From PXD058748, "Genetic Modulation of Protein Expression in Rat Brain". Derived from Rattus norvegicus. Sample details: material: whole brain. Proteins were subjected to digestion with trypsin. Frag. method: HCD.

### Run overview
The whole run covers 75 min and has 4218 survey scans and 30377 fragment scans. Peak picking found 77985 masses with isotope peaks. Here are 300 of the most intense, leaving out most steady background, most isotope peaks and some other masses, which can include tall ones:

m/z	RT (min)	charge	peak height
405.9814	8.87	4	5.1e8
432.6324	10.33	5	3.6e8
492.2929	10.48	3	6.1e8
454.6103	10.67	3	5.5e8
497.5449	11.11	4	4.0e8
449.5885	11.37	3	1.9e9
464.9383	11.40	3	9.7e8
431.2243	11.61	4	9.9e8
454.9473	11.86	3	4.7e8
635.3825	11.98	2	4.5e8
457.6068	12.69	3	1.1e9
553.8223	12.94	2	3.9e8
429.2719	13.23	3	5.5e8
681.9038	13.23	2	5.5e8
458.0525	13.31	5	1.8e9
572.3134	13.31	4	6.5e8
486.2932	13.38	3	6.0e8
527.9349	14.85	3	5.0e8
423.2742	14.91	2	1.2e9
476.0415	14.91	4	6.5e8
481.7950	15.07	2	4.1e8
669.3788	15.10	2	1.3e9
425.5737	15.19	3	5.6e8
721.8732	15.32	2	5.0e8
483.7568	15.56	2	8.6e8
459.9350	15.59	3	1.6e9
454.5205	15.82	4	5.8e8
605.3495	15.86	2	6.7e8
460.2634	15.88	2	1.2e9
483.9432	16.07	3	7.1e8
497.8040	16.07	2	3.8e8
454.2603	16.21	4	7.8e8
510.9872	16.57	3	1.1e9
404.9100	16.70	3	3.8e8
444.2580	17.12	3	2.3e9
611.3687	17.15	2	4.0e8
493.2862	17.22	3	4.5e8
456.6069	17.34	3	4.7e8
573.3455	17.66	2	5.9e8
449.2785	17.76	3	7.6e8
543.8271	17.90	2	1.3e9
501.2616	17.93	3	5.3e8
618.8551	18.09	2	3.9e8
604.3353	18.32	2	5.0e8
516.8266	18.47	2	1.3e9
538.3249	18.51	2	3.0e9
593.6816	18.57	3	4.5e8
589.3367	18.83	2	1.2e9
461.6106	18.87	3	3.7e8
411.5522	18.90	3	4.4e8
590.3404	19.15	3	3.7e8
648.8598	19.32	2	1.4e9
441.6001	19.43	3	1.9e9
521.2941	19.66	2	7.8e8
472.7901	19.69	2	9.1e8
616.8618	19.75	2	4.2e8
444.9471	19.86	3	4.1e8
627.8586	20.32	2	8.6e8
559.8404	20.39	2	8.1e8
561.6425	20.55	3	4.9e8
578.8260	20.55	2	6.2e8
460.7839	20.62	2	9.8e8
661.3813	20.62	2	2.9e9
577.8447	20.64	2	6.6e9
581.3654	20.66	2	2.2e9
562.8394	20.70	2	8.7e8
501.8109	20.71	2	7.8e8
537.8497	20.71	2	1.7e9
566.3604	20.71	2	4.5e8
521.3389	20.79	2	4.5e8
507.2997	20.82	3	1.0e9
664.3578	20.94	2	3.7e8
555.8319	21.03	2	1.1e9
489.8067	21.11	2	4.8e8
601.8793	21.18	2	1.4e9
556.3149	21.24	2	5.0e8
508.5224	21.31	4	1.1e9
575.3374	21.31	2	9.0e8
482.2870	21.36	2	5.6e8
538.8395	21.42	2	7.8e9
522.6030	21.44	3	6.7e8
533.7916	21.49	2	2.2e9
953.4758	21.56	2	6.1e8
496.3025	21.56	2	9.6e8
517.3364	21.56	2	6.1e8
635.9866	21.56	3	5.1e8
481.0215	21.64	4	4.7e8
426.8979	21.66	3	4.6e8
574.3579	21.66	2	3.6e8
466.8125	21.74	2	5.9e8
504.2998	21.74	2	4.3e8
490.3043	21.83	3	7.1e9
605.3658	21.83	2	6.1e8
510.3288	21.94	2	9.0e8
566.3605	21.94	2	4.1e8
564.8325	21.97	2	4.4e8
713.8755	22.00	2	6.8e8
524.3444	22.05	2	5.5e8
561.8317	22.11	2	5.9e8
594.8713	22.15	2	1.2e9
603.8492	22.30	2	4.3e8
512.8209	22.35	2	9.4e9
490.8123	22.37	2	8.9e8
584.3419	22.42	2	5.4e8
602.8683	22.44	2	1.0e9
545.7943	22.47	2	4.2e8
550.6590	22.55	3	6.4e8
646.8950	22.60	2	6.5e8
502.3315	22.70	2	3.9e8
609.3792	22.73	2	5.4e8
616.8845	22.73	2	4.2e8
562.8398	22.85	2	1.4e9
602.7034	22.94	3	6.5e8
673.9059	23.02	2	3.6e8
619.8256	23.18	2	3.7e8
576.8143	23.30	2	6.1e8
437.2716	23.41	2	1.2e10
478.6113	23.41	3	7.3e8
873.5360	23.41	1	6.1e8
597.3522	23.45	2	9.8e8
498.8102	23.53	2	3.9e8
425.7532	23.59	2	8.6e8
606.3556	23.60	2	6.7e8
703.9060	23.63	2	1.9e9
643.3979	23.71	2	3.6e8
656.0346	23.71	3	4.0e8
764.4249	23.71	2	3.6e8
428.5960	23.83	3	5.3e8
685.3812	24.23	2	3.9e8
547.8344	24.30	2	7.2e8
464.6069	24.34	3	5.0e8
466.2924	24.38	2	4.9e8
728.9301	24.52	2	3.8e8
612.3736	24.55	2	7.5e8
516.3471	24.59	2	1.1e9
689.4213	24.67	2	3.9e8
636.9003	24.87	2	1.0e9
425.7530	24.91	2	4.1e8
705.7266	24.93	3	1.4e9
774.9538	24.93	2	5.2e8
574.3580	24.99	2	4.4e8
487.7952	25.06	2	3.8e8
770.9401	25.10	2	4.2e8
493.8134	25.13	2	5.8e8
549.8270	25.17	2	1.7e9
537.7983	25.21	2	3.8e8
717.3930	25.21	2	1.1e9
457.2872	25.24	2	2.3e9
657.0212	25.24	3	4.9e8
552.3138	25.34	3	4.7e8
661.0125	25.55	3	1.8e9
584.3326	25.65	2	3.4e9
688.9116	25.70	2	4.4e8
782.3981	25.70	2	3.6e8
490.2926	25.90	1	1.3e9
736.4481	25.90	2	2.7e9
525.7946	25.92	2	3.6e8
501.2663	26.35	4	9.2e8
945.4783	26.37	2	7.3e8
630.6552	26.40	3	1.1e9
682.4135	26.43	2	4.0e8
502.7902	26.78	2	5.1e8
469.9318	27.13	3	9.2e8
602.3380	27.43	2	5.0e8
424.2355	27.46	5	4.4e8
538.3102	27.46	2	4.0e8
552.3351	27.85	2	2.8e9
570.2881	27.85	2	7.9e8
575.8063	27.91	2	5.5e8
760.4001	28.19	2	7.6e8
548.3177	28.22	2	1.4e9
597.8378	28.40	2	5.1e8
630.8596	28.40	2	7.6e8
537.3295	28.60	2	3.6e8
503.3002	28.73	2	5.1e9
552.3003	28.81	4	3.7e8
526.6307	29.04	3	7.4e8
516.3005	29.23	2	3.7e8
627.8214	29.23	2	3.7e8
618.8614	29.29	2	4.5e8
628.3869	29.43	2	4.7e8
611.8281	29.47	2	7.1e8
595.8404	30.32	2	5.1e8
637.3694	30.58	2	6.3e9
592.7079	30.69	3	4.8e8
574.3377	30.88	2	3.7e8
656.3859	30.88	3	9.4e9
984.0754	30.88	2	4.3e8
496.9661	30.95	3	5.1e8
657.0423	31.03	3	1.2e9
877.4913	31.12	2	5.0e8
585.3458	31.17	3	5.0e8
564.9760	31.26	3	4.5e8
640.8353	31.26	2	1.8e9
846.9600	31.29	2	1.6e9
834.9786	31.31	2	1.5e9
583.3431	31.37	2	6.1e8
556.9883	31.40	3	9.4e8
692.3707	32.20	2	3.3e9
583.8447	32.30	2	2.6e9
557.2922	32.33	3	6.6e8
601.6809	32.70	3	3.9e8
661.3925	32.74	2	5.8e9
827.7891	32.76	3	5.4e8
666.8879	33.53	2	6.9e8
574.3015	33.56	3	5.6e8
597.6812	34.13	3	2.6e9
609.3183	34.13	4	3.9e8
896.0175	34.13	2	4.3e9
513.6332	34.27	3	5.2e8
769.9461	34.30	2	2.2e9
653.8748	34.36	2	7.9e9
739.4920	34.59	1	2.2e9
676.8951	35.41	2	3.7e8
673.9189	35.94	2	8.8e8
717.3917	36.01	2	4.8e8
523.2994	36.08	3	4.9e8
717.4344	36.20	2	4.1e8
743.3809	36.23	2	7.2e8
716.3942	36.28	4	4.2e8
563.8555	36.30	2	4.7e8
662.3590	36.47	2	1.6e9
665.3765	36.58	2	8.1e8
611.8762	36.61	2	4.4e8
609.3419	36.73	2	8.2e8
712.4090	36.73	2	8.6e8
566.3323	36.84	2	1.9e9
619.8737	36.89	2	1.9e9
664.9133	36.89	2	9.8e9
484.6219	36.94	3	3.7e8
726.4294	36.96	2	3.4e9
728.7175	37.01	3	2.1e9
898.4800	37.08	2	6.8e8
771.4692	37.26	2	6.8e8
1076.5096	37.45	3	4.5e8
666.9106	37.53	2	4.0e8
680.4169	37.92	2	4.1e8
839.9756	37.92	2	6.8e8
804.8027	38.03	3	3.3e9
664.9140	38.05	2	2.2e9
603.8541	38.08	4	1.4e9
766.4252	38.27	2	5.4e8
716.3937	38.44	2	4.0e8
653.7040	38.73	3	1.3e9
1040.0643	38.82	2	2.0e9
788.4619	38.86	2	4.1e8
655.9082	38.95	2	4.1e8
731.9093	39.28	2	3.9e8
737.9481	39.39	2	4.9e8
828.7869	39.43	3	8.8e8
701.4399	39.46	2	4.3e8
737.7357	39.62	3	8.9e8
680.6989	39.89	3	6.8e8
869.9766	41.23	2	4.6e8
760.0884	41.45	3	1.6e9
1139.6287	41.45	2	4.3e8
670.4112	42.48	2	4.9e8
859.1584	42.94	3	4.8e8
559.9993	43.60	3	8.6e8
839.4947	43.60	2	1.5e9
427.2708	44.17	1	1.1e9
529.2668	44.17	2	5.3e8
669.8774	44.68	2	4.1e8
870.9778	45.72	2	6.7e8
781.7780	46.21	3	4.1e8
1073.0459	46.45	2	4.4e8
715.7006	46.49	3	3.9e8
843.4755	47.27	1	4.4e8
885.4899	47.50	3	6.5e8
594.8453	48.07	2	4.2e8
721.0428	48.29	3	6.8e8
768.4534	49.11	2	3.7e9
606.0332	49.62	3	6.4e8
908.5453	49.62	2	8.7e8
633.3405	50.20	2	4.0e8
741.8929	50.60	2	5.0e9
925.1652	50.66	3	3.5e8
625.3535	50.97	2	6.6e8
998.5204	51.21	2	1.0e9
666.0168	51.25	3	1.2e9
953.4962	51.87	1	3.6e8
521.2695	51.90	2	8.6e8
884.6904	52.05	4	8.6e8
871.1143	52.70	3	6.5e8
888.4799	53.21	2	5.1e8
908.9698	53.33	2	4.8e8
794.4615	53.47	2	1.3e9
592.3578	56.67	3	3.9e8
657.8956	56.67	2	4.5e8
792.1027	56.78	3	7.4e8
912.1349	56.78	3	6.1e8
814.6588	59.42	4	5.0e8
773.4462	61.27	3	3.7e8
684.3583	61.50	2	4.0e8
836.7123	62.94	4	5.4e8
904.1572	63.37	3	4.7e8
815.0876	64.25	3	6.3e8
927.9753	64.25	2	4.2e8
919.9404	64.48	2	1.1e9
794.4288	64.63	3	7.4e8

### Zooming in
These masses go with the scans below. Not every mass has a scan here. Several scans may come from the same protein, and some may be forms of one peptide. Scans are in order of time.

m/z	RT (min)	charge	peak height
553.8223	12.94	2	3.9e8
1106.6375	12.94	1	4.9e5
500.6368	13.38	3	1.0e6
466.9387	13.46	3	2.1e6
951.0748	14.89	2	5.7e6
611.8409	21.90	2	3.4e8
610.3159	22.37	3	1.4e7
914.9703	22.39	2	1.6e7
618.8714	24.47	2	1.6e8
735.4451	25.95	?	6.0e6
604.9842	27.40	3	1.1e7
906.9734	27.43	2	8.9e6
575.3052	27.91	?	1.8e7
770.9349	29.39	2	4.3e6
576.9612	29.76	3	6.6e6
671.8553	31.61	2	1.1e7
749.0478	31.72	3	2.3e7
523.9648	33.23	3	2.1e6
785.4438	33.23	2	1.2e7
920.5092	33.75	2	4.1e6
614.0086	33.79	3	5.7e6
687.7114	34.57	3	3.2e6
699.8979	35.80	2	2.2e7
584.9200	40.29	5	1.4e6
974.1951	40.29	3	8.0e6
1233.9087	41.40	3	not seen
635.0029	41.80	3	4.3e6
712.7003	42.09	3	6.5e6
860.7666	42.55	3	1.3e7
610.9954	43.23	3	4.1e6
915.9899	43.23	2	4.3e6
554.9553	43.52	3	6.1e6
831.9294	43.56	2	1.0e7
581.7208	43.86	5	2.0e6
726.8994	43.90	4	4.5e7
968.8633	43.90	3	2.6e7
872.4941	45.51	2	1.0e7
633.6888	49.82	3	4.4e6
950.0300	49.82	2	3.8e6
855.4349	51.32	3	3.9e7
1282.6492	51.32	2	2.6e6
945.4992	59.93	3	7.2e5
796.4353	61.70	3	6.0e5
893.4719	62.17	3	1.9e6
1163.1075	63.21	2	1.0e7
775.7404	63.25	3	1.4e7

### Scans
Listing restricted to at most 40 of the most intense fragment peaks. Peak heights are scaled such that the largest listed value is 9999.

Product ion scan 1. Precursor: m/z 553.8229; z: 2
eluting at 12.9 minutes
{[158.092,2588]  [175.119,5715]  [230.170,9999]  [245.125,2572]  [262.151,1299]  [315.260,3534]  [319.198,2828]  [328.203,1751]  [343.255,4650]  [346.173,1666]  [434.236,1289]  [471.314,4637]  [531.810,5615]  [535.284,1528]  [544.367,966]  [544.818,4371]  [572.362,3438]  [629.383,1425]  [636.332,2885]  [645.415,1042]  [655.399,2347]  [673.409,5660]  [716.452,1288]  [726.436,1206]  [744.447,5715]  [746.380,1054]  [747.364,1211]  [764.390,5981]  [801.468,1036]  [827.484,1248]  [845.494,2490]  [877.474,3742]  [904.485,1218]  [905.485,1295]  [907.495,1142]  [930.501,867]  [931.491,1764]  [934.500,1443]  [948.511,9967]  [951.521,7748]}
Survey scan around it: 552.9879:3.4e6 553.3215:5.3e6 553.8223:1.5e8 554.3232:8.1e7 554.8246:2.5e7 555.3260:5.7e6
Candidate sequences:
  [TMT6plex]-LQTTATSR (high, 99%)
Assigned peaks:
  158.092 y1-17
  175.119 y1
  230.170 whole tag
  245.125 y2-17
  262.151 y2
  315.260 a1
  343.255 b1
  346.173 y3-17
  434.236 y4
  471.314 b2
  535.284 y5
  544.367 a3
  544.818 p-18(2+)
  572.362 b3
  636.332 y6
  645.415 a4
  655.399 b4-18
  673.409 b4
  716.452 a5
  726.436 b5-18
  744.447 b5
  746.380 y7-18
  747.364 y7-17
  764.390 y7
  827.484 b6-18
  845.494 b6

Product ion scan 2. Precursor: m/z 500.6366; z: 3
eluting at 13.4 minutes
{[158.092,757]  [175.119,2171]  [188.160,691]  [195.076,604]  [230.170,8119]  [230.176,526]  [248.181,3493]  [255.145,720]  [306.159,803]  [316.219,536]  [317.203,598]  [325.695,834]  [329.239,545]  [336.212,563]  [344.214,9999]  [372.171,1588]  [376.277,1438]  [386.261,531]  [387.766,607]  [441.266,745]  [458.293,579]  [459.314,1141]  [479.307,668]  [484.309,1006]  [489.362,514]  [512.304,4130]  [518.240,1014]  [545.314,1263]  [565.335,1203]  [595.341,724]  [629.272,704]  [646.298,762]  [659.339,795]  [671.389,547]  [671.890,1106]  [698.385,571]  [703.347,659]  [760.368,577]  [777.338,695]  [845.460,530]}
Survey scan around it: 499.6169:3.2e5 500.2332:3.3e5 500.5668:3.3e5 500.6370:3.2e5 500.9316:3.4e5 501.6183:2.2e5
Candidate sequences:
  [TMT6plex]-QSK[TMT6plex]PTEVPR (medium, 75%)
  anything else (very low, 25%)
Assigned peaks:
  158.092 y1-17
  175.119 y1
  230.170 whole tag
  255.145 y2-17
  565.335 b6(2+)
  698.385 y6

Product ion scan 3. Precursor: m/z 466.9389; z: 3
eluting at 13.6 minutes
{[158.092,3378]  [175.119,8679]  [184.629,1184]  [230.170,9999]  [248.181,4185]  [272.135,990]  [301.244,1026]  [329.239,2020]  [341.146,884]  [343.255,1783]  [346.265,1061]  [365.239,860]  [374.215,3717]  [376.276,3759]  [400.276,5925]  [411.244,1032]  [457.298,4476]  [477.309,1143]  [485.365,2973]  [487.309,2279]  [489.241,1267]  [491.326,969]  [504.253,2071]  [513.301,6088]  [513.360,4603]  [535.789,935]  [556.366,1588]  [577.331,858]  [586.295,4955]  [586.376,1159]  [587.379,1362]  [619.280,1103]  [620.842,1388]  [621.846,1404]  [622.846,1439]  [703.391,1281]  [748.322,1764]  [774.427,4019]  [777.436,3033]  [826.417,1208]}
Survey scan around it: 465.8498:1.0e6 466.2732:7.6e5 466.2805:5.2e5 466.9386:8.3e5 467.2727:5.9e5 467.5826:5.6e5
Candidate sequences:
  [TMT6plex]-VQVTRPDQAR (high, 99%)
Assigned peaks:
  158.092 y1-17
  175.119 y1
  230.170 whole tag
  301.244 a1
  329.239 b1
  341.146 int. PDQ
  374.215 y3
  457.298 b2
  489.241 y4
  513.301 b7(2+)
  535.789 y9(2+)
  556.366 b3
  577.331 b8(2+)
  586.295 y5
  826.417 y7-17

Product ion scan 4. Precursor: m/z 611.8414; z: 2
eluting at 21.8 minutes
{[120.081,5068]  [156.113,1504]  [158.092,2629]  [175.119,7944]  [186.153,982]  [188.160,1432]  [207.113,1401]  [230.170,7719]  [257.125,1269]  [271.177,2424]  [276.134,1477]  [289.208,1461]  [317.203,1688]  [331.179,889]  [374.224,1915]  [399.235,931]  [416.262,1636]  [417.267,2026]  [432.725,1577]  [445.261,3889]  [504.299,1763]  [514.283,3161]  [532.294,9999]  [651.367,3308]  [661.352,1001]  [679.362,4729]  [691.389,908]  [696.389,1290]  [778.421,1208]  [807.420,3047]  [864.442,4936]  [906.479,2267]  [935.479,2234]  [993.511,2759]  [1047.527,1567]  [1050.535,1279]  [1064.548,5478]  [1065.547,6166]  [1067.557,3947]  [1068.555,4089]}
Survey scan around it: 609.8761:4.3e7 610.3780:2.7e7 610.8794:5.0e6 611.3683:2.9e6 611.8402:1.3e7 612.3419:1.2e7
Candidate sequences:
  [TMT6plex]-SGASFQGALR (high, 99%)
Assigned peaks:
  120.081 immonium F
  158.092 y1-17
  175.119 y1
  230.170 whole tag
  257.125 int. QGA
  271.177 y2-17
  276.134 int. FQ
  289.208 a1
  317.203 b1
  374.224 b2
  399.235 y4-17
  416.262 y4
  417.267 a3
  445.261 b3
  504.299 a4
  514.283 b4-18
  532.294 b4
  651.367 a5
  661.352 b5-18
  679.362 b5
  691.389 y6
  778.421 y7
  807.420 b6
  864.442 b7
  906.479 y9
  935.479 b8

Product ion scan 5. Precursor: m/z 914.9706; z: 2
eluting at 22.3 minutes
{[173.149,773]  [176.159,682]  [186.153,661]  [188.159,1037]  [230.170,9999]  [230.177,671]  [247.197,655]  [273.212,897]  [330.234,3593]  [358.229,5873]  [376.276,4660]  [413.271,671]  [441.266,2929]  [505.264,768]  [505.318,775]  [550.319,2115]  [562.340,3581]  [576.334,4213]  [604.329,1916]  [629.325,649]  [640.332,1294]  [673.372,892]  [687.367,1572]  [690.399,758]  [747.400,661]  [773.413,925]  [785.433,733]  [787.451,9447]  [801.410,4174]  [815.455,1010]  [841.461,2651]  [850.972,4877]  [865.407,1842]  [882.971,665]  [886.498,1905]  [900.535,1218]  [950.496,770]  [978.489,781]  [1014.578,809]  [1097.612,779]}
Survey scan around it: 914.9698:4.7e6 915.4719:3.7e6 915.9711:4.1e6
Candidate sequences:
  [TMT6plex]-QM[Oxidation]YM[Oxidation]NLPQGEK[TMT6plex] (high, 99%)
Assigned peaks:
  230.170 whole tag
  330.234 a1
  358.229 b1
  376.276 y1
  441.266 b2-64
  505.264 b2
  505.318 y2
  562.340 y3
  604.329 b3-64
  640.332 a3
  673.372 y4-17
  690.399 y4
  787.451 y5
  865.407 b5-64
  882.971 p-64(2+)
  900.535 y6
  978.489 b6-64
  1014.578 y7
  1097.612 y8-64

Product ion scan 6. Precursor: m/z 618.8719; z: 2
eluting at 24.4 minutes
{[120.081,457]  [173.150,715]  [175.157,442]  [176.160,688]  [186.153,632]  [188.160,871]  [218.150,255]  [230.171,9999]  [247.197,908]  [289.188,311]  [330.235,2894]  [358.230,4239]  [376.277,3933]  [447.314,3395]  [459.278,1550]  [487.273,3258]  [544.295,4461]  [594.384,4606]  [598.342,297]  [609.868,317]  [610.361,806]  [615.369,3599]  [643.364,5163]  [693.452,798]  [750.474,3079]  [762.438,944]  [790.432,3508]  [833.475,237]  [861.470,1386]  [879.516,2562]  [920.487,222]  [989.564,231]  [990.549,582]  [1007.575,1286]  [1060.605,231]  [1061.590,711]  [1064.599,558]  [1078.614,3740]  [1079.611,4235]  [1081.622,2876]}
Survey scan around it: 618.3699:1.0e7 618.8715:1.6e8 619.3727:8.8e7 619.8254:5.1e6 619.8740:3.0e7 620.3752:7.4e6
Candidate sequences:
  [TMT6plex]-QEGVFAK[TMT6plex] (high, 99%)
Assigned peaks:
  120.081 immonium F
  230.171 whole tag
  330.235 a1
  358.230 b1
  376.277 y1
  447.314 y2
  459.278 a2
  487.273 b2
  544.295 b3
  594.384 y3
  609.868 p-18(2+)
  610.361 p-17(2+)
  615.369 a4
  643.364 b4
  693.452 y4
  750.474 y5
  762.438 a5
  790.432 b5
  833.475 a6
  861.470 b6
  879.516 y6

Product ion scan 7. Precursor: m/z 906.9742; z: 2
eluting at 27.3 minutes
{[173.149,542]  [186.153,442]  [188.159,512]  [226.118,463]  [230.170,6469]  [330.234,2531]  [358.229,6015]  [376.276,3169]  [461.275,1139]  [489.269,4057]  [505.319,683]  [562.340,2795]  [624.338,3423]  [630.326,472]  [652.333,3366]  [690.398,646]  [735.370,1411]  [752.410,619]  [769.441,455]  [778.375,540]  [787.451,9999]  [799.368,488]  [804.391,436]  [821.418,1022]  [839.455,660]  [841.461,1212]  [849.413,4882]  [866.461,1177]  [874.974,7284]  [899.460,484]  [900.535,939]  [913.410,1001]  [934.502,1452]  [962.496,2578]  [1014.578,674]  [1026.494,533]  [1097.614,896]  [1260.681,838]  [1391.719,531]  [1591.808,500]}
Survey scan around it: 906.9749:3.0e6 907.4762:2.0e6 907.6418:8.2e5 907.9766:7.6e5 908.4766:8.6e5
Against scan 5, the neutral mass is about 15.99 Da lighter. Shared peaks include scan 5's b1, y1, y2, y3, y4, y5, y6 and y7. Moved by the same mass: that scan's b2 to 489.269.
Candidate sequences:
  [TMT6plex]-QMYM[Oxidation]NLPQGEK[TMT6plex] (high, 99%)
Assigned peaks:
  226.118 int. PQ
  230.170 whole tag
  330.234 a1
  358.229 b1
  376.276 y1
  461.275 a2
  489.269 b2
  505.319 y2
  562.340 y3
  624.338 a3
  652.333 b3
  690.398 y4
  735.370 b4-64
  769.441 y5-18
  787.451 y5
  799.368 b4
  849.413 b5-64
  874.974 p-64(2+)
  900.535 y6
  913.410 b5
  962.496 b6-64
  1014.578 y7
  1026.494 b6
  1097.614 y8-64
  1260.681 y9-64
  1391.719 y10-64

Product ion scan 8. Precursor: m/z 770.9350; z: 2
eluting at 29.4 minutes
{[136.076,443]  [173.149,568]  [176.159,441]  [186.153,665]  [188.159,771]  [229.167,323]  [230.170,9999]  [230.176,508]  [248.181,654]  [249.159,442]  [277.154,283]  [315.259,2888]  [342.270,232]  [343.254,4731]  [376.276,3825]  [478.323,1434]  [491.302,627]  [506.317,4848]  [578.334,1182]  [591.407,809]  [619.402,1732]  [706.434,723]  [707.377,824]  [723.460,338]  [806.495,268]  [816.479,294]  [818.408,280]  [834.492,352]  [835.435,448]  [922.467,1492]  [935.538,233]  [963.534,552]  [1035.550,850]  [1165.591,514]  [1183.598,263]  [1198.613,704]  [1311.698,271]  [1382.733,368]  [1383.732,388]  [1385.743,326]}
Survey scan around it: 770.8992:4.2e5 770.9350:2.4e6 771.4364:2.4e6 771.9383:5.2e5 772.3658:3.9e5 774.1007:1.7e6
Candidate sequences:
  [TMT6plex]-LYISQESDK[TMT6plex] (high, 99%)
Assigned peaks:
  136.076 immonium Y
  230.170 whole tag
  249.159 int. YI-28
  277.154 int. YI
  315.259 a1
  343.254 b1
  376.276 y1
  478.323 a2
  491.302 y2
  506.317 b2
  578.334 y3
  591.407 a3
  619.402 b3
  706.434 b4
  707.377 y4
  806.495 a5
  816.479 b5-18
  818.408 y5-17
  834.492 b5
  835.435 y5
  922.467 y6
  935.538 a6
  963.534 b6
  1035.550 y7
  1165.591 b8
  1198.613 y8

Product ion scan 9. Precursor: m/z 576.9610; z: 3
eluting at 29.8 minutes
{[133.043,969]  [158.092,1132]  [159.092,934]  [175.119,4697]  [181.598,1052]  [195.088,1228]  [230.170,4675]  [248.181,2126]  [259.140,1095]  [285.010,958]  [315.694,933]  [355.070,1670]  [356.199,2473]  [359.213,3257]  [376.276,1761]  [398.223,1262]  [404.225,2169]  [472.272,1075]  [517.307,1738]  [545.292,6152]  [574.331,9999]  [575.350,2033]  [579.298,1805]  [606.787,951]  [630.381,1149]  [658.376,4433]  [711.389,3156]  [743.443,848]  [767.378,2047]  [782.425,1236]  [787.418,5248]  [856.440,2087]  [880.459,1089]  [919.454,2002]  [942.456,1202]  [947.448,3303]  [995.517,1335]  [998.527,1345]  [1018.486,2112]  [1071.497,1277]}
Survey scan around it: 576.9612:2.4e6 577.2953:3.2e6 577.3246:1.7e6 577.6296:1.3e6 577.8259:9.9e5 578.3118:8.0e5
Candidate sequences:
  [TMT6plex]-EWIEC[Carbamidomethyl]AHGIGATR (high, 99%)
Assigned peaks:
  133.043 immonium C(cam)
  158.092 y1-17
  159.092 immonium W
  175.119 y1
  195.088 int. HG
  230.170 whole tag
  259.140 y2-17
  356.199 y7(2+)
  359.213 b1
  404.225 y4
  517.307 y5
  545.292 b2
  574.331 y6
  606.787 b8(2+)
  630.381 a3
  658.376 b3
  711.389 y7
  782.425 y8
  787.418 b4
  919.454 a5
  942.456 y9
  947.448 b5
  1018.486 b6
  1071.497 y10
Likely co-fragmented peptide: [TMT6plex]-SFDTSLVR/2 at m/z 577.32, with y5 575.350, b3 579.298, b5 767.378, b6 880.459

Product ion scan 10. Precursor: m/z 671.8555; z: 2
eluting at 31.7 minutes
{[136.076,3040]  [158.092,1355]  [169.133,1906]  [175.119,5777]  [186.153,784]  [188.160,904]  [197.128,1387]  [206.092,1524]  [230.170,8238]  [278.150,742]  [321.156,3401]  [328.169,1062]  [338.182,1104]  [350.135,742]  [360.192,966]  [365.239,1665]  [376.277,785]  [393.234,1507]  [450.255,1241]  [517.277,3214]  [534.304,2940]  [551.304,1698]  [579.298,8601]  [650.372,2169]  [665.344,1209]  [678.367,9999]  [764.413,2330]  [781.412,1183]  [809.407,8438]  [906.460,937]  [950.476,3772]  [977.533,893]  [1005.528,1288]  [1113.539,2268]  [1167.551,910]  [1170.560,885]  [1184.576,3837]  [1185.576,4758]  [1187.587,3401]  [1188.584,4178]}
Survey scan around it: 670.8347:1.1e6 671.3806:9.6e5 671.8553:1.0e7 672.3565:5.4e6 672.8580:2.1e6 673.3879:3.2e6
Candidate sequences:
  [TMT6plex]-YGEVMPVYR (high, 99%)
Assigned peaks:
  136.076 immonium Y
  158.092 y1-17
  169.133 int. PV-28
  175.119 y1
  197.128 int. PV
  230.170 whole tag
  321.156 y2-17
  328.169 int. VMP
  338.182 y2
  360.192 int. PVY
  365.239 a1
  393.234 b1
  450.255 b2
  517.277 y4-17
  534.304 y4
  551.304 a3
  579.298 b3
  650.372 a4
  665.344 y5
  678.367 b4
  764.413 y6
  781.412 a5
  809.407 b5
  906.460 b6
  950.476 y8
  977.533 a7
  1005.528 b7

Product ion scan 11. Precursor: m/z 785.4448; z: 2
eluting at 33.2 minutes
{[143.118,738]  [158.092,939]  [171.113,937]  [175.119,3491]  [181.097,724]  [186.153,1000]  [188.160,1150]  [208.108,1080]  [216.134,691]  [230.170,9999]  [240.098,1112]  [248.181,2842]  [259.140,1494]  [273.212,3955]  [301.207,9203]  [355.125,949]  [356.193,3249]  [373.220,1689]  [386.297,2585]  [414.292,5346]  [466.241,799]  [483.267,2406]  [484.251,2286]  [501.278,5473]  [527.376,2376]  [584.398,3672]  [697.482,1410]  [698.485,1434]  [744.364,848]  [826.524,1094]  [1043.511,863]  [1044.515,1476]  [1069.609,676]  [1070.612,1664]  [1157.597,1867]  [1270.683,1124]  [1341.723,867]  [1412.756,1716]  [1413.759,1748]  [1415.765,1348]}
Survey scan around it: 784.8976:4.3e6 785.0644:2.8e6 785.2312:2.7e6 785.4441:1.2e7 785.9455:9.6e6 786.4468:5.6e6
Candidate sequences:
  [TMT6plex]-AILGLEQDQPTR (high, 99%)
Assigned peaks:
  143.118 int. LG-28
  158.092 y1-17
  171.113 int. LG
  175.119 y1
  230.170 whole tag
  259.140 y2-17
  273.212 a1
  301.207 b1
  356.193 y3-17
  373.220 y3
  386.297 a2
  414.292 b2
  483.267 y4-18
  484.251 y4-17
  501.278 y4
  527.376 b3
  584.398 b4
  697.482 b5
  744.364 y6
  826.524 b6
  1043.511 y9
  1069.609 b8

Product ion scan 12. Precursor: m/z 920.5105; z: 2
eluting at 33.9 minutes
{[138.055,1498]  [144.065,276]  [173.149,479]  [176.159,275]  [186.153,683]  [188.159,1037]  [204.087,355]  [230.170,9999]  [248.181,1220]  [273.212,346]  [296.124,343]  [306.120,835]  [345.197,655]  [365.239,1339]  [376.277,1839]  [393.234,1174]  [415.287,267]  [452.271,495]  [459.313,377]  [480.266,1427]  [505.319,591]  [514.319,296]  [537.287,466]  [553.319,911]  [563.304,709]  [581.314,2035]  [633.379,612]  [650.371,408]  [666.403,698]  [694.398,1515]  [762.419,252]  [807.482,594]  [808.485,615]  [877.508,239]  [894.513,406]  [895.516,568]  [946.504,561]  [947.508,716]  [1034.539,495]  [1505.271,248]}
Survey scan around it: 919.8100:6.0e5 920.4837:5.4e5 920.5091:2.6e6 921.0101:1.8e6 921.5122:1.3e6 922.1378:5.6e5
Candidate sequences:
  [TMT6plex]-YSTLLSPSEQEK[TMT6plex] (high, 99%)
Assigned peaks:
  230.170 whole tag
  365.239 a1
  376.277 y1
  393.234 b1
  452.271 a2
  480.266 b2
  505.319 y2
  553.319 a3
  563.304 b3-18
  581.314 b3
  633.379 y3
  666.403 a4
  694.398 b4
  762.419 y4
  807.482 b5
  808.485 b5 iso1
  894.513 b6
  946.504 y6

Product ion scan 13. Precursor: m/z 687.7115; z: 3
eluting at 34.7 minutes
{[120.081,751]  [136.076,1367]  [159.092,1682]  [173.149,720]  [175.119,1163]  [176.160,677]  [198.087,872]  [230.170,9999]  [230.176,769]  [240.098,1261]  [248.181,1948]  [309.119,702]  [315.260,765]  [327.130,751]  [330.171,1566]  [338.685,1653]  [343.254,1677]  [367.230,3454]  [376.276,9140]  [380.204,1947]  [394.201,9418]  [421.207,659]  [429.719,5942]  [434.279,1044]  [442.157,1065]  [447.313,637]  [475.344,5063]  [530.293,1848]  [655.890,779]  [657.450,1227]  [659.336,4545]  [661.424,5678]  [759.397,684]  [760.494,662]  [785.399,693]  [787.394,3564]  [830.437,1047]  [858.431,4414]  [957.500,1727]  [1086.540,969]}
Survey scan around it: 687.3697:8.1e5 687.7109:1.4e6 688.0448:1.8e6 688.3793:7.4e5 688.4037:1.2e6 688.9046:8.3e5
Candidate sequences:
  [TMT6plex]-HYEQAVEQSVWVK[TMT6plex] (high, 99%)
Assigned peaks:
  136.076 immonium Y
  159.092 immonium W
  230.170 whole tag
  330.171 b3(2+)
  367.230 b1
  376.276 y1
  394.201 b4(2+)
  421.207 b5-17(2+)
  429.719 b5(2+)
  475.344 y2
  530.293 b2
  659.336 b3
  661.424 y3
  759.397 a4
  760.494 y4
  787.394 b4
  830.437 a5
  858.431 b5
  957.500 b6
  1086.540 b7

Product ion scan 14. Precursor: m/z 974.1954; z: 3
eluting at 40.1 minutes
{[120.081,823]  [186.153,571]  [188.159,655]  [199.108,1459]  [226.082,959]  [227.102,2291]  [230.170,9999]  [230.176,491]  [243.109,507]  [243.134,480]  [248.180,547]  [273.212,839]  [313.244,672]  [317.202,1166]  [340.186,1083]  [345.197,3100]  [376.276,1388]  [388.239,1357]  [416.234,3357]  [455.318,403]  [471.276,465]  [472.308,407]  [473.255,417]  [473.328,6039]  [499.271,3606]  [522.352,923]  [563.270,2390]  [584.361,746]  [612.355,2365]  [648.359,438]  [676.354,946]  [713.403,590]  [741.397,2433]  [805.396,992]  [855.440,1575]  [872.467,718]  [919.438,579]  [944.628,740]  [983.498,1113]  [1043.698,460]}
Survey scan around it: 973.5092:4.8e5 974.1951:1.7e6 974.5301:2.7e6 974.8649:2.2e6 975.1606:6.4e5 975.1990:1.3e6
Candidate sequences:
  [TMT6plex]-DAM[Oxidation]LENQTPELFQDVNK[TMT6plex]PK[TMT6plex] (high, 99%)
Assigned peaks:
  120.081 immonium F
  199.108 int. TP
  227.102 int. PE
  230.170 whole tag
  243.109 int. NQ
  243.134 int. LE
  317.202 a1
  340.186 int. PEL
  345.197 b1
  376.276 y1
  388.239 a2
  416.234 b2
  455.318 y2-18
  472.308 int. NK[TMT6plex]
  473.328 y2
  499.271 b3-64
  522.352 y5(2+)
  563.270 b3
  612.355 b4-64
  648.359 a4
  676.354 b4
  741.397 b5-64
  805.396 b5
  855.440 b6-64
  919.438 b6
  944.628 y4
  983.498 b7-64
  1043.698 y5

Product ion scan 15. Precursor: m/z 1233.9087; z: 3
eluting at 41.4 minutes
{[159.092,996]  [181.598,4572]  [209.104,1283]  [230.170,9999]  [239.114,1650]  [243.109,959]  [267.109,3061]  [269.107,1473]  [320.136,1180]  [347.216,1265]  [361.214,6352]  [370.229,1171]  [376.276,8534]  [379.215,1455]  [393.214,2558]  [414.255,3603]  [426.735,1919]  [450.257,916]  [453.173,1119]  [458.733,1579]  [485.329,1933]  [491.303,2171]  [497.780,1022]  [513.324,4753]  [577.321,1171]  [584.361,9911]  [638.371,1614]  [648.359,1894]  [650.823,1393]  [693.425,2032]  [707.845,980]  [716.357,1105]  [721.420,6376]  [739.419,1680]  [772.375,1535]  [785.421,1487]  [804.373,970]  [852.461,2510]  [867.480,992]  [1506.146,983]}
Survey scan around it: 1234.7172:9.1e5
Candidate sequences:
  [TMT6plex]-M[Oxidation]TVAHMWFDNQIHEADTTEDQSGATFDK[TMT6plex] (fairly high, 90%)
Assigned peaks:
  159.092 immonium W
  230.170 whole tag
  376.276 y1
  393.214 b5(2+)
  414.255 b2-64
  450.257 a2
  453.173 int. HEAD
  458.733 b6(2+)
  491.303 y2
  513.324 b3-64
  577.321 b3
  584.361 b4-64
  638.371 y3
  648.359 b4
  721.420 b5-64
  739.419 y4
  785.421 b5
  852.461 b6-64
  867.480 y6

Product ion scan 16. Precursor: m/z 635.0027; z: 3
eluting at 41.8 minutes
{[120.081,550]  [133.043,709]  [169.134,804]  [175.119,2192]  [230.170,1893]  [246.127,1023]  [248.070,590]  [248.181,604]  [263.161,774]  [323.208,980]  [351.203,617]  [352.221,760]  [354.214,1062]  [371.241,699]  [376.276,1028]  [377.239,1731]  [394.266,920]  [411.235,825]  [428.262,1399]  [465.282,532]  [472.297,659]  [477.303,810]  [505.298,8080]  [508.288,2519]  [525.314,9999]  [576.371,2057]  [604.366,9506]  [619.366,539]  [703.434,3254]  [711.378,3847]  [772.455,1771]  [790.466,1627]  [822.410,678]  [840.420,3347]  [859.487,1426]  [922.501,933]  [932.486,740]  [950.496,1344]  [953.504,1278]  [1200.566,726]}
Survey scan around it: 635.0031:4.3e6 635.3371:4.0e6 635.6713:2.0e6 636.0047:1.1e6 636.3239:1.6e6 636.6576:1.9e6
Candidate sequences:
  [TMT6plex]-FQVVSC[Carbamidomethyl]IEGEPGPVR (high, 99%)
Assigned peaks:
  120.081 immonium F
  133.043 immonium C(cam)
  175.119 y1
  230.170 whole tag
  248.070 int. SC[Carbamidomethyl]
  263.161 y5(2+)
  351.203 int. PGPV
  354.214 y3-17
  371.241 y3
  377.239 b1
  411.235 y4-17
  428.262 y4
  477.303 a2
  505.298 b2
  508.288 y5-17
  525.314 y5
  576.371 a3
  604.366 b3
  703.434 b4
  711.378 y7
  772.455 b5-18
  790.466 b5
  822.410 y8-18
  840.420 y8
  922.501 a6
  932.486 b6-18
  950.496 b6
  953.504 y9
  1200.566 y11

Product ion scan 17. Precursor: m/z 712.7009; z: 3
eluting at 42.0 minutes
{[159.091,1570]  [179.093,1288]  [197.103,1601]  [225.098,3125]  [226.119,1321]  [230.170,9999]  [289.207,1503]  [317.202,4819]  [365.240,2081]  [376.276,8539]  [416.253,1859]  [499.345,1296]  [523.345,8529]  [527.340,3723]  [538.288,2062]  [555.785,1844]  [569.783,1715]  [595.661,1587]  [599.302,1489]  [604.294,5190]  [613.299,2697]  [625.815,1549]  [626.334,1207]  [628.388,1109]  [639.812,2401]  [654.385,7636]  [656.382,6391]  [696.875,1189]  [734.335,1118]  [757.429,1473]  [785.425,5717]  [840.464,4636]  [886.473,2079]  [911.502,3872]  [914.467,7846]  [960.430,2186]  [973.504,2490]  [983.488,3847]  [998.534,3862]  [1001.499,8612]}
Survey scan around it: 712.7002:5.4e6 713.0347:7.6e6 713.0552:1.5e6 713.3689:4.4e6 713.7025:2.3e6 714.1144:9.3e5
Candidate sequences:
  [TMT6plex]-SPLEEESHSAWMFK[TMT6plex] (high, 99%)
Assigned peaks:
  159.091 immonium W
  197.103 int. SH-28
  225.098 int. SH
  230.170 whole tag
  289.207 a1
  317.202 b1
  376.276 y1
  499.345 a3
  523.345 y2
  527.340 b3
  569.783 b8(2+)
  604.294 b9-18(2+)
  613.299 b9(2+)
  628.388 a4
  639.812 b10-18(2+)
  654.385 y3
  656.382 b4
  757.429 a5
  785.425 b5
  840.464 y4
  886.473 a6
  911.502 y5
  914.467 b6
  973.504 a7
  983.488 b7-18
  998.534 y6
  1001.499 b7

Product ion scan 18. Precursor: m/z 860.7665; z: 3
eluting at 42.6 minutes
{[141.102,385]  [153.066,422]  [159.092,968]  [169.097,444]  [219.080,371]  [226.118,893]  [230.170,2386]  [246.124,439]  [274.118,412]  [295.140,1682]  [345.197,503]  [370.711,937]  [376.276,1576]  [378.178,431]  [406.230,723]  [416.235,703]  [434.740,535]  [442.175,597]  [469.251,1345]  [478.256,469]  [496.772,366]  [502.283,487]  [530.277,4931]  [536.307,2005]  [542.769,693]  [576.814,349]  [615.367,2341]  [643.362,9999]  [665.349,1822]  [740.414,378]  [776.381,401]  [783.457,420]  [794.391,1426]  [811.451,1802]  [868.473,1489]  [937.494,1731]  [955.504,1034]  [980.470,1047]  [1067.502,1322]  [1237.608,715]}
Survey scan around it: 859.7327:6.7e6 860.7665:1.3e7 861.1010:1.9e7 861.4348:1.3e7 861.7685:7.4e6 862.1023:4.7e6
Candidate sequences:
  [TMT6plex]-DANLPAGSM[Oxidation]AAVGLSWEEC[Carbamidomethyl]K[TMT6plex] (high, 99%)
Assigned peaks:
  141.102 int. PA-28
  159.092 immonium W
  169.097 int. PA
  219.080 int. M[Oxidation]A
  226.118 int. PAG
  230.170 whole tag
  246.124 int. SW-28
  274.118 int. SW
  345.197 b1
  376.276 y1
  416.235 b2
  502.283 a3
  530.277 b3
  536.307 y2
  615.367 a4
  643.362 b4
  665.349 y3
  740.414 b5
  776.381 y4-18
  783.457 a6
  794.391 y4
  811.451 b6
  868.473 b7
  937.494 b8-18
  955.504 b8
  980.470 y5
  1067.502 y6
  1237.608 y8

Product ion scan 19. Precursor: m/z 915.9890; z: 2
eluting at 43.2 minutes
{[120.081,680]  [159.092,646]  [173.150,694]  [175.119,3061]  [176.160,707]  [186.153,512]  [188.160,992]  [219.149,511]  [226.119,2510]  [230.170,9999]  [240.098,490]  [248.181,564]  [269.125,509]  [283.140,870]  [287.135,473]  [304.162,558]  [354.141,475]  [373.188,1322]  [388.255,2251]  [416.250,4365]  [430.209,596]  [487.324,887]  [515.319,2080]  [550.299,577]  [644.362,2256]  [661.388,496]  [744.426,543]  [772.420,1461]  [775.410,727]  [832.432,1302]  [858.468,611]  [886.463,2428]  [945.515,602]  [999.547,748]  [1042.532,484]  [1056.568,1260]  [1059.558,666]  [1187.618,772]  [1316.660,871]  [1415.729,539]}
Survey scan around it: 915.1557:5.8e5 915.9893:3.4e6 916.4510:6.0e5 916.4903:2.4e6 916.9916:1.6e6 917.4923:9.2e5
Candidate sequences:
  [TMT6plex]-WVEQNLGPQFVER (high, 99%)
Assigned peaks:
  120.081 immonium F
  159.092 immonium W
  175.119 y1
  226.119 int. PQ
  230.170 whole tag
  283.140 int. GPQ
  287.135 y2-17
  304.162 y2
  373.188 int. PQF
  388.255 a1
  416.250 b1
  430.209 int. GPQF
  487.324 a2
  515.319 b2
  550.299 y4
  644.362 b3
  744.426 a4
  772.420 b4
  775.410 y6
  832.432 y7
  858.468 a5
  886.463 b5
  945.515 y8
  999.547 b6
  1042.532 y9-17
  1056.568 b7
  1059.558 y9
  1187.618 y10
  1316.660 y11
  1415.729 y12

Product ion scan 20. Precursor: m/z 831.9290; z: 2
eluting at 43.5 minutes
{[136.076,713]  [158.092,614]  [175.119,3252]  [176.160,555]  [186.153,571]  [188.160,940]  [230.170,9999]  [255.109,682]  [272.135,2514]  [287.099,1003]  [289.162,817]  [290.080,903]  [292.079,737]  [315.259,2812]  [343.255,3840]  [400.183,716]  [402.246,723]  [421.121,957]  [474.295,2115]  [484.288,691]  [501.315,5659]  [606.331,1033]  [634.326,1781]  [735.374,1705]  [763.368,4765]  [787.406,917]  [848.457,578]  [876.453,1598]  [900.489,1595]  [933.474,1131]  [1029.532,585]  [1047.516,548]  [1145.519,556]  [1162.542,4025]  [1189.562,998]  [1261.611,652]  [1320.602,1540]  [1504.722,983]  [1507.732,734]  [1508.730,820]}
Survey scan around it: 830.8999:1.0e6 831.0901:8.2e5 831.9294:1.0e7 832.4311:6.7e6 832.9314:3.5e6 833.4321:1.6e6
Candidate sequences:
  [TMT6plex]-LMC[Carbamidomethyl]ELGNDVINR (high, 99%)
Assigned peaks:
  158.092 y1-17
  175.119 y1
  230.170 whole tag
  272.135 y2-17
  287.099 int. GND
  289.162 y2
  290.080 int. C[Carbamidomethyl]E
  292.079 int. MC[Carbamidomethyl]
  315.259 a1
  343.255 b1
  400.183 int. LGND
  402.246 y3
  421.121 int. MC[Carbamidomethyl]E
  474.295 b2
  484.288 y4-17
  501.315 y4
  606.331 a3
  634.326 b3
  735.374 a4
  763.368 b4
  787.406 y7
  848.457 a5
  876.453 b5
  900.489 y8
  933.474 b6
  1029.532 y9
  1047.516 b7
  1145.519 b8-17
  1162.542 b8
  1189.562 y10
  1261.611 b9
  1320.602 y11

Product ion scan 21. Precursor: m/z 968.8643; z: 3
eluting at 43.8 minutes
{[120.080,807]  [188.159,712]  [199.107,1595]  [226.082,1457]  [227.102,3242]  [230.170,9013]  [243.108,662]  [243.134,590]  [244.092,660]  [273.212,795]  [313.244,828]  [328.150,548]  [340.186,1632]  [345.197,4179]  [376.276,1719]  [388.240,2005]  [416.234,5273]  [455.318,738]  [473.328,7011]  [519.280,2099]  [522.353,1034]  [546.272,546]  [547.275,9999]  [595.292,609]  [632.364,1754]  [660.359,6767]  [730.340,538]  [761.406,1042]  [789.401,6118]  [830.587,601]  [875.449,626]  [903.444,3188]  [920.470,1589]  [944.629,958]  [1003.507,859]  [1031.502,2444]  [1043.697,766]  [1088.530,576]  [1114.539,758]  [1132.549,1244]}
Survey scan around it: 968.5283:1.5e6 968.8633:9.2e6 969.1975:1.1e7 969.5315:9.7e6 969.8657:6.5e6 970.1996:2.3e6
Against scan 14, this peptide measures about 15.99 Da lighter. The peaks in common include that scan's b1, b2, y1, y2, y4, y5 and y5(2+). Shifted by that mass: that scan's b3 to 547.275, b4 to 660.359, b5 to 789.401, b6 to 903.444.
Candidate sequences:
  [TMT6plex]-DAMLENQTPELFQDVNK[TMT6plex]PK[TMT6plex] (high, 99%)
Assigned peaks:
  120.080 immonium F
  199.107 int. TP
  226.082 int. EN-18
  227.102 int. PE
  230.170 whole tag
  243.108 int. NQ
  243.134 int. LE
  244.092 int. EN
  328.150 int. TPE
  340.186 int. PEL
  345.197 b1
  376.276 y1
  388.240 a2
  416.234 b2
  455.318 y2-18
  473.328 y2
  519.280 a3
  522.353 y5(2+)
  547.275 b3
  632.364 a4
  660.359 b4
  730.340 int. PELFQD
  761.406 a5
  789.401 b5
  830.587 y3
  875.449 a6
  903.444 b6
  944.629 y4
  1003.507 a7
  1031.502 b7
  1043.697 y5
  1114.539 b8-18
  1132.549 b8

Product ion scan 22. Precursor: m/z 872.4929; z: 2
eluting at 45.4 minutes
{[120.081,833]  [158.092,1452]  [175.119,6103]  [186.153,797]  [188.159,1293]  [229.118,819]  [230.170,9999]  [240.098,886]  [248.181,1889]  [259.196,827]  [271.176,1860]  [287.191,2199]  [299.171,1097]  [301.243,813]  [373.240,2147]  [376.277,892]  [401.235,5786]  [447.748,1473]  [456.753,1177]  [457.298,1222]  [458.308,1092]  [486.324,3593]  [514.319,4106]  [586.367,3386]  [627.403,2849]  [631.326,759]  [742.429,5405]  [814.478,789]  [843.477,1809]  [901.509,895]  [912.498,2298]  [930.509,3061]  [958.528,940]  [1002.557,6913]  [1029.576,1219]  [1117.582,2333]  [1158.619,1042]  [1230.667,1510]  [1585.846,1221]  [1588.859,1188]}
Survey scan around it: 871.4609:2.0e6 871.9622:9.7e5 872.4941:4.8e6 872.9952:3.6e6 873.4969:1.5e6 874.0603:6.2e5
Candidate sequences:
  [TMT6plex]-GNLLDTSVEQGLIR (high, 99%)
Assigned peaks:
  158.092 y1-17
  175.119 y1
  229.118 int. LD
  230.170 whole tag
  259.196 a1
  271.176 y2-17
  287.191 b1
  299.171 int. QGL
  373.240 a2
  401.235 b2
  458.308 y4
  486.324 a3
  514.319 b3
  586.367 y5
  627.403 b4
  742.429 b5
  814.478 y7
  843.477 b6
  901.509 y8
  912.498 b7-18
  930.509 b7
  1002.557 y9
  1029.576 b8
  1117.582 y10
  1158.619 b9
  1230.667 y11

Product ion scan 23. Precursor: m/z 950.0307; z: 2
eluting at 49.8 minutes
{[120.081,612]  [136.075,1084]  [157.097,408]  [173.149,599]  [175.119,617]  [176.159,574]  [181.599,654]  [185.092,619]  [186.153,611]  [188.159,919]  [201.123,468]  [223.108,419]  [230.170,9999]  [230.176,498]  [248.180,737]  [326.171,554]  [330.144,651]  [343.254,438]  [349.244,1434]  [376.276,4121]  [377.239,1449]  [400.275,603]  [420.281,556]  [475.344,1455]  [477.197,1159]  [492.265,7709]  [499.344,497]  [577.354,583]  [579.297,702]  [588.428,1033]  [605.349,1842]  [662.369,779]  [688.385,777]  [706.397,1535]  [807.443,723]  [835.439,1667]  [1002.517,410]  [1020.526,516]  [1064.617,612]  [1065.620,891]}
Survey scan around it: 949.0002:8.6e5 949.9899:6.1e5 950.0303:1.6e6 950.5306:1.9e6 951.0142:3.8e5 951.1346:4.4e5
Candidate sequences:
  [TMT6plex]-FDLTEPSYELVK[TMT6plex] (high, 99%)
Assigned peaks:
  120.081 immonium F
  136.075 immonium Y
  157.097 int. PS-28
  185.092 int. PS
  230.170 whole tag
  349.244 a1
  376.276 y1
  377.239 b1
  475.344 y2
  477.197 int. EPSY
  492.265 b2
  577.354 a3
  588.428 y3
  605.349 b3
  688.385 b4-18
  706.397 b4
  807.443 a5
  835.439 b5
  1064.617 y7

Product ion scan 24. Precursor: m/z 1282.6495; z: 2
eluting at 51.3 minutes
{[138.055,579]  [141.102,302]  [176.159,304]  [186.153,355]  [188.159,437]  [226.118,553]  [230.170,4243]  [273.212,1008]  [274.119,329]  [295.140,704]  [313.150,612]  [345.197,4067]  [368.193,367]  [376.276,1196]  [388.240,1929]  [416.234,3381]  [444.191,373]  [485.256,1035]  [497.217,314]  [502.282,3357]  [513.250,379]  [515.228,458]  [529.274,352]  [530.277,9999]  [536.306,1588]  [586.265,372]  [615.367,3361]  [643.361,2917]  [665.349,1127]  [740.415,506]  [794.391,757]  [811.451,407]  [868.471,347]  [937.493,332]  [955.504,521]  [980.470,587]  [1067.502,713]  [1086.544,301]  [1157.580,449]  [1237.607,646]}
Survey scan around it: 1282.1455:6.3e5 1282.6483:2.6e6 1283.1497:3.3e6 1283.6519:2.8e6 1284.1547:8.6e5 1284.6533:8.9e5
Against scan 18, this peptide measures about 15.99 Da lighter. Shared peaks include that scan's b8, y1, y2, y3, y4, y5, y6 and y8.
Candidate sequences:
  [TMT6plex]-DANLPAGSMAAVGLSWEEC[Carbamidomethyl]K[TMT6plex] (high, 99%)
Assigned peaks:
  226.118 int. PAG
  230.170 whole tag
  274.119 int. SW
  313.150 int. PAGS
  345.197 b1
  376.276 y1
  388.240 a2
  416.234 b2
  444.191 int. PAGSM
  502.282 a3
  513.250 b3-17
  515.228 int. PAGSMA
  530.277 b3
  536.306 y2
  615.367 a4
  643.361 b4
  665.349 y3
  740.415 b5
  794.391 y4
  811.451 b6
  868.471 b7
  937.493 b8-18
  955.504 b8
  980.470 y5
  1067.502 y6
  1086.544 b9
  1157.580 b10
  1237.607 y8

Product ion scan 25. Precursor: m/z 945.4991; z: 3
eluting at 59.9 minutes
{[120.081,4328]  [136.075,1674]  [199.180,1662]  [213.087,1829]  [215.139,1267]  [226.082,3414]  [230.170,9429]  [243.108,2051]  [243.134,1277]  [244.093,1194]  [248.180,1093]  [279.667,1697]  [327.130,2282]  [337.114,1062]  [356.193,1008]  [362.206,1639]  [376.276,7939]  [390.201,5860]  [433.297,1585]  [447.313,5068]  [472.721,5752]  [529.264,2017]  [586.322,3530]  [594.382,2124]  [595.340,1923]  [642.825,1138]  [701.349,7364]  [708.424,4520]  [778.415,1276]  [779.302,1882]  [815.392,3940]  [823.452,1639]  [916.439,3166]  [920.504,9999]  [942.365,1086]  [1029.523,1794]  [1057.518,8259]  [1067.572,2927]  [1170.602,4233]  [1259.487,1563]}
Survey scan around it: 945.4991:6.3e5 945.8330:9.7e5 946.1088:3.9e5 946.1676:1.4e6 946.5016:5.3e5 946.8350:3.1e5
Candidate sequences:
  [TMT6plex]-C[Carbamidomethyl]PVDNEILLENQLFPDNFAK[TMT6plex] (high, 99%)
Assigned peaks:
  120.081 immonium F
  213.087 int. PD
  215.139 int. EI-28
  226.082 int. NE-18
  230.170 whole tag
  243.108 int. NQ
  243.134 int. EI
  244.093 int. NE
  327.130 int. PDN
  356.193 int. NQL
  362.206 a1
  376.276 y1
  390.201 b1
  447.313 y2
  586.322 b3
  594.382 y3
  701.349 b4
  708.424 y4
  815.392 b5
  823.452 y5
  920.504 y6
  1029.523 a7
  1057.518 b7
  1067.572 y7
  1170.602 b8

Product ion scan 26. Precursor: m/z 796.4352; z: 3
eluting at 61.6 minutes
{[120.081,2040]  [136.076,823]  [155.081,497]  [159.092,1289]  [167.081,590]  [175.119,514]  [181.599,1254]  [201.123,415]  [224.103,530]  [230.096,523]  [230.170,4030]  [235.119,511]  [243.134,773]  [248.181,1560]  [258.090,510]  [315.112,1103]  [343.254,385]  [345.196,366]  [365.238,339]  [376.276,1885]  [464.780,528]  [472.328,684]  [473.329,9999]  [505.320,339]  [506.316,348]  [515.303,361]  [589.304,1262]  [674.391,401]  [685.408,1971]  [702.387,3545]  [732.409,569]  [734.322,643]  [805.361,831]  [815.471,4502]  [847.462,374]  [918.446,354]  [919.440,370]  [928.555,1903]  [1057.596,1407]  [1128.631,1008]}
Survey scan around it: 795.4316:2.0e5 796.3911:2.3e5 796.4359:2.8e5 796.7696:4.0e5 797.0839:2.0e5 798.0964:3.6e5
Candidate sequences:
  [TMT6plex]-EETLLLEAFGPC[Carbamidomethyl]LPDPK[TMT6plex] (high, 99%)
Assigned peaks:
  120.081 immonium F
  155.081 int. GP
  230.096 int. PC[Carbamidomethyl]-28
  230.170 whole tag
  243.134 int. LE
  258.090 int. PC[Carbamidomethyl]
  315.112 int. GPC[Carbamidomethyl]
  376.276 y1
  473.329 y2
  589.304 b3
  674.391 a4
  685.408 y4
  702.387 b4
  815.471 b5
  928.555 b6
  1057.596 b7
  1128.631 b8

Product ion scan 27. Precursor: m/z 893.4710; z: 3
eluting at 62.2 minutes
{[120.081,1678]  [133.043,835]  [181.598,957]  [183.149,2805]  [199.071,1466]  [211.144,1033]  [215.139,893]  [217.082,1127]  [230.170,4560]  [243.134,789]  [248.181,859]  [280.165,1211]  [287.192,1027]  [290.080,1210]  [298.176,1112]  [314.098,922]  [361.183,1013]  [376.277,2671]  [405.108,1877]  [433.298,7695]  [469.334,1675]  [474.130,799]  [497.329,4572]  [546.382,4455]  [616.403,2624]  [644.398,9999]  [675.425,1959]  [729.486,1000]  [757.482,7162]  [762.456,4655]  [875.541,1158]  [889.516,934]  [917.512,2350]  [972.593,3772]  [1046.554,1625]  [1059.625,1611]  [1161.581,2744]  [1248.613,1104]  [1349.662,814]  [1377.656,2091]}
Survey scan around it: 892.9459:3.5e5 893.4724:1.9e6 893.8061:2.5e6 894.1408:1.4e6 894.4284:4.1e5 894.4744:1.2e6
Candidate sequences:
  [TMT6plex]-GPLFLC[Carbamidomethyl]EDSELESPLSELGK[TMT6plex] (high, 99%)
Assigned peaks:
  120.081 immonium F
  133.043 immonium C(cam)
  183.149 int. PL-28
  199.071 int. SE-18
  211.144 int. PL
  215.139 int. EL-28
  217.082 int. SE
  230.170 whole tag
  243.134 int. EL
  280.165 int. SPL-18
  287.192 b1
  290.080 int. C[Carbamidomethyl]E
  298.176 int. SPL
  376.277 y1
  405.108 int. C[Carbamidomethyl]ED
  433.298 y2
  469.334 a3
  497.329 b3
  546.382 y3
  616.403 a4
  644.398 b4
  675.425 y4
  729.486 a5
  757.482 b5
  762.456 y5
  875.541 y6
  889.516 a6
  917.512 b6
  972.593 y7
  1046.554 b7
  1059.625 y8
  1161.581 b8
  1248.613 b9
  1349.662 a10
  1377.656 b10

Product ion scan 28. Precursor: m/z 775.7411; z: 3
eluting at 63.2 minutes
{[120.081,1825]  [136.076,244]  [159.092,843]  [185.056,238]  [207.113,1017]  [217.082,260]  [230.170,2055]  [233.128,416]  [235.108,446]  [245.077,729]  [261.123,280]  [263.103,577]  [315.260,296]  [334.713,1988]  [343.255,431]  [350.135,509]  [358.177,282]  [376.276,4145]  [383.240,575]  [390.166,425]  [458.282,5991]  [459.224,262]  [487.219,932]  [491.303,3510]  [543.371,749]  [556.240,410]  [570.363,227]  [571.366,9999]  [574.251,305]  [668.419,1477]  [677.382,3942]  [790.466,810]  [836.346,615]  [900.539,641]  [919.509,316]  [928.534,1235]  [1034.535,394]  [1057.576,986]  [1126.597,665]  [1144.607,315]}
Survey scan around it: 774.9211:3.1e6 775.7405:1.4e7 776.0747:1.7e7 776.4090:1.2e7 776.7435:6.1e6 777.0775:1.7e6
Candidate sequences:
  [TMT6plex]-LDLPPYESFDELWDK[TMT6plex] (high, 99%)
Assigned peaks:
  120.081 immonium F
  136.076 immonium Y
  159.092 immonium W
  207.113 int. SF-28
  217.082 int. ES
  230.170 whole tag
  233.128 int. PY-28
  235.108 int. SF
  245.077 int. DE
  261.123 int. PY
  263.103 int. FD
  315.260 a1
  343.255 b1
  350.135 int. SFD
  358.177 int. PPY
  376.276 y1
  390.166 int. PYE
  458.282 b2
  487.219 int. PPYE
  491.303 y2
  543.371 a3
  571.366 b3
  574.251 int. PPYES
  668.419 b4
  677.382 y3
  790.466 y4
  900.539 a6
  919.509 y5
  928.534 b6
  1034.535 y6
  1057.576 b7
  1126.597 b8-18
  1144.607 b8

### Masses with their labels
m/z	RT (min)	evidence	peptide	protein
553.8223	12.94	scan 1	[TMT6plex]-LQTTATSR	Fasn
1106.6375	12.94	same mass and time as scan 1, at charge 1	[TMT6plex]-LQTTATSR	Fasn
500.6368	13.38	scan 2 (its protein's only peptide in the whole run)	[TMT6plex]-QSK[TMT6plex]PTEVPR (uncertain)	Pdcd11, if the peptide is right (rests on one peptide)
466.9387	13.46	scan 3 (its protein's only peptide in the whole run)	[TMT6plex]-VQVTRPDQAR	Cnr1 (rests on one peptide)
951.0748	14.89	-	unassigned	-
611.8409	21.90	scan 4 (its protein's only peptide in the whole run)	[TMT6plex]-SGASFQGALR	Atp2b2 (or a close relative) (rests on one peptide)
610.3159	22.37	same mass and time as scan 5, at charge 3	[TMT6plex]-QM[Oxidation]YM[Oxidation]NLPQGEK[TMT6plex]	Glul
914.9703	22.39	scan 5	[TMT6plex]-QM[Oxidation]YM[Oxidation]NLPQGEK[TMT6plex]	Glul
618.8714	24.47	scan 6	[TMT6plex]-QEGVFAK[TMT6plex]	Fasn
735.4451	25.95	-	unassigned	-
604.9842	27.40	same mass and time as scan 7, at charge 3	[TMT6plex]-QMYM[Oxidation]NLPQGEK[TMT6plex]	Glul
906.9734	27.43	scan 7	[TMT6plex]-QMYM[Oxidation]NLPQGEK[TMT6plex]	Glul
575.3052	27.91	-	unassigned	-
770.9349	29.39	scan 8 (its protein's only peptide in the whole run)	[TMT6plex]-LYISQESDK[TMT6plex]	Pi4ka (rests on one peptide)
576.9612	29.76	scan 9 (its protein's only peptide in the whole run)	[TMT6plex]-EWIEC[Carbamidomethyl]AHGIGATR	NADH dehydrogenase [ubiquinone] iron-sulfur protein 5 (A6IS32) (rests on one peptide)
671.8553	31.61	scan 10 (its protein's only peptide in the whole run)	[TMT6plex]-YGEVMPVYR	Tmed8 (rests on one peptide)
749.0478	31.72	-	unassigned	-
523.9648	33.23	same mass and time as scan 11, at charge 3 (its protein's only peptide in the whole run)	[TMT6plex]-AILGLEQDQPTR	Zpr1 (rests on one peptide)
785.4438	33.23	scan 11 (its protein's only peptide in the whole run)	[TMT6plex]-AILGLEQDQPTR	Zpr1 (rests on one peptide)
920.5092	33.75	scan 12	[TMT6plex]-YSTLLSPSEQEK[TMT6plex]	Acap2
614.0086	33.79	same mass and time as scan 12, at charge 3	[TMT6plex]-YSTLLSPSEQEK[TMT6plex]	Acap2
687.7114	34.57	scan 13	[TMT6plex]-HYEQAVEQSVWVK[TMT6plex]	Tecpr1
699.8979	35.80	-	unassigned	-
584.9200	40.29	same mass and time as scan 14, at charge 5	[TMT6plex]-DAM[Oxidation]LENQTPELFQDVNK[TMT6plex]PK[TMT6plex]	Fasn
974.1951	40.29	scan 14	[TMT6plex]-DAM[Oxidation]LENQTPELFQDVNK[TMT6plex]PK[TMT6plex]	Fasn
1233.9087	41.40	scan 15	[TMT6plex]-M[Oxidation]TVAHMWFDNQIHEADTTEDQSGATFDK[TMT6plex]	Atp1a2
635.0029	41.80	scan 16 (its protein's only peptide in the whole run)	[TMT6plex]-FQVVSC[Carbamidomethyl]IEGEPGPVR	Katnb1 (rests on one peptide)
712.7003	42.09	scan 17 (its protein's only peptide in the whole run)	[TMT6plex]-SPLEEESHSAWMFK[TMT6plex]	KIAA1671 homolog (A0A0G2JZ88) (rests on one peptide)
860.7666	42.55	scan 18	[TMT6plex]-DANLPAGSM[Oxidation]AAVGLSWEEC[Carbamidomethyl]K[TMT6plex]	Fasn
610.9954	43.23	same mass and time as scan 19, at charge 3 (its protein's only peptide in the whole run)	[TMT6plex]-WVEQNLGPQFVER	Nt5c (rests on one peptide)
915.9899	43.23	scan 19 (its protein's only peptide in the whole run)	[TMT6plex]-WVEQNLGPQFVER	Nt5c (rests on one peptide)
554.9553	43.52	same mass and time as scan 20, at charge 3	[TMT6plex]-LMC[Carbamidomethyl]ELGNDVINR	Acap2
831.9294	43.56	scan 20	[TMT6plex]-LMC[Carbamidomethyl]ELGNDVINR	Acap2
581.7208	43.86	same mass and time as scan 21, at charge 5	[TMT6plex]-DAMLENQTPELFQDVNK[TMT6plex]PK[TMT6plex]	Fasn
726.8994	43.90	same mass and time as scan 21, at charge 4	[TMT6plex]-DAMLENQTPELFQDVNK[TMT6plex]PK[TMT6plex]	Fasn
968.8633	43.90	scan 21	[TMT6plex]-DAMLENQTPELFQDVNK[TMT6plex]PK[TMT6plex]	Fasn
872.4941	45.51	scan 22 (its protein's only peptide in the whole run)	[TMT6plex]-GNLLDTSVEQGLIR	Bbs2 (rests on one peptide)
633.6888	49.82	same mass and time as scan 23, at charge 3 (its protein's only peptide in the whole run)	[TMT6plex]-FDLTEPSYELVK[TMT6plex]	Tenm3 (rests on one peptide)
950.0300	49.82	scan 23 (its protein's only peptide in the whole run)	[TMT6plex]-FDLTEPSYELVK[TMT6plex]	Tenm3 (rests on one peptide)
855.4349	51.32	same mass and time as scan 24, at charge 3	[TMT6plex]-DANLPAGSMAAVGLSWEEC[Carbamidomethyl]K[TMT6plex]	Fasn
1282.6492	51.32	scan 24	[TMT6plex]-DANLPAGSMAAVGLSWEEC[Carbamidomethyl]K[TMT6plex]	Fasn
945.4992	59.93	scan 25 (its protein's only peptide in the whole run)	[TMT6plex]-C[Carbamidomethyl]PVDNEILLENQLFPDNFAK[TMT6plex]	Traf6 (rests on one peptide)
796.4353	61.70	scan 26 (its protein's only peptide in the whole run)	[TMT6plex]-EETLLLEAFGPC[Carbamidomethyl]LPDPK[TMT6plex]	Clxn (rests on one peptide)
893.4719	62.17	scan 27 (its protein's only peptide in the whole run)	[TMT6plex]-GPLFLC[Carbamidomethyl]EDSELESPLSELGK[TMT6plex]	Snx19 (rests on one peptide)
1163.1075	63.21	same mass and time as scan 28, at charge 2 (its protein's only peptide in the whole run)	[TMT6plex]-LDLPPYESFDELWDK[TMT6plex]	Nedd4 (rests on one peptide)
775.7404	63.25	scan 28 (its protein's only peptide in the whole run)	[TMT6plex]-LDLPPYESFDELWDK[TMT6plex]	Nedd4 (rests on one peptide)

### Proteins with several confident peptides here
- Scans 1, 6, 14, 18, 21 and 24: 4 peptides of Fatty acid synthase (Fasn, P12785). These scans cover residues 612-631, 667-673, 1098-1105 and 1971-1989 of its 2505 residues.
- Scans 12 and 20: 2 peptides of Arf-GAP with coiled-coil, ANK repeat and PH domain-containing protein 2 (Acap2, Q5FVC7). These scans cover residues 466-477 and 516-527 of its 770 residues.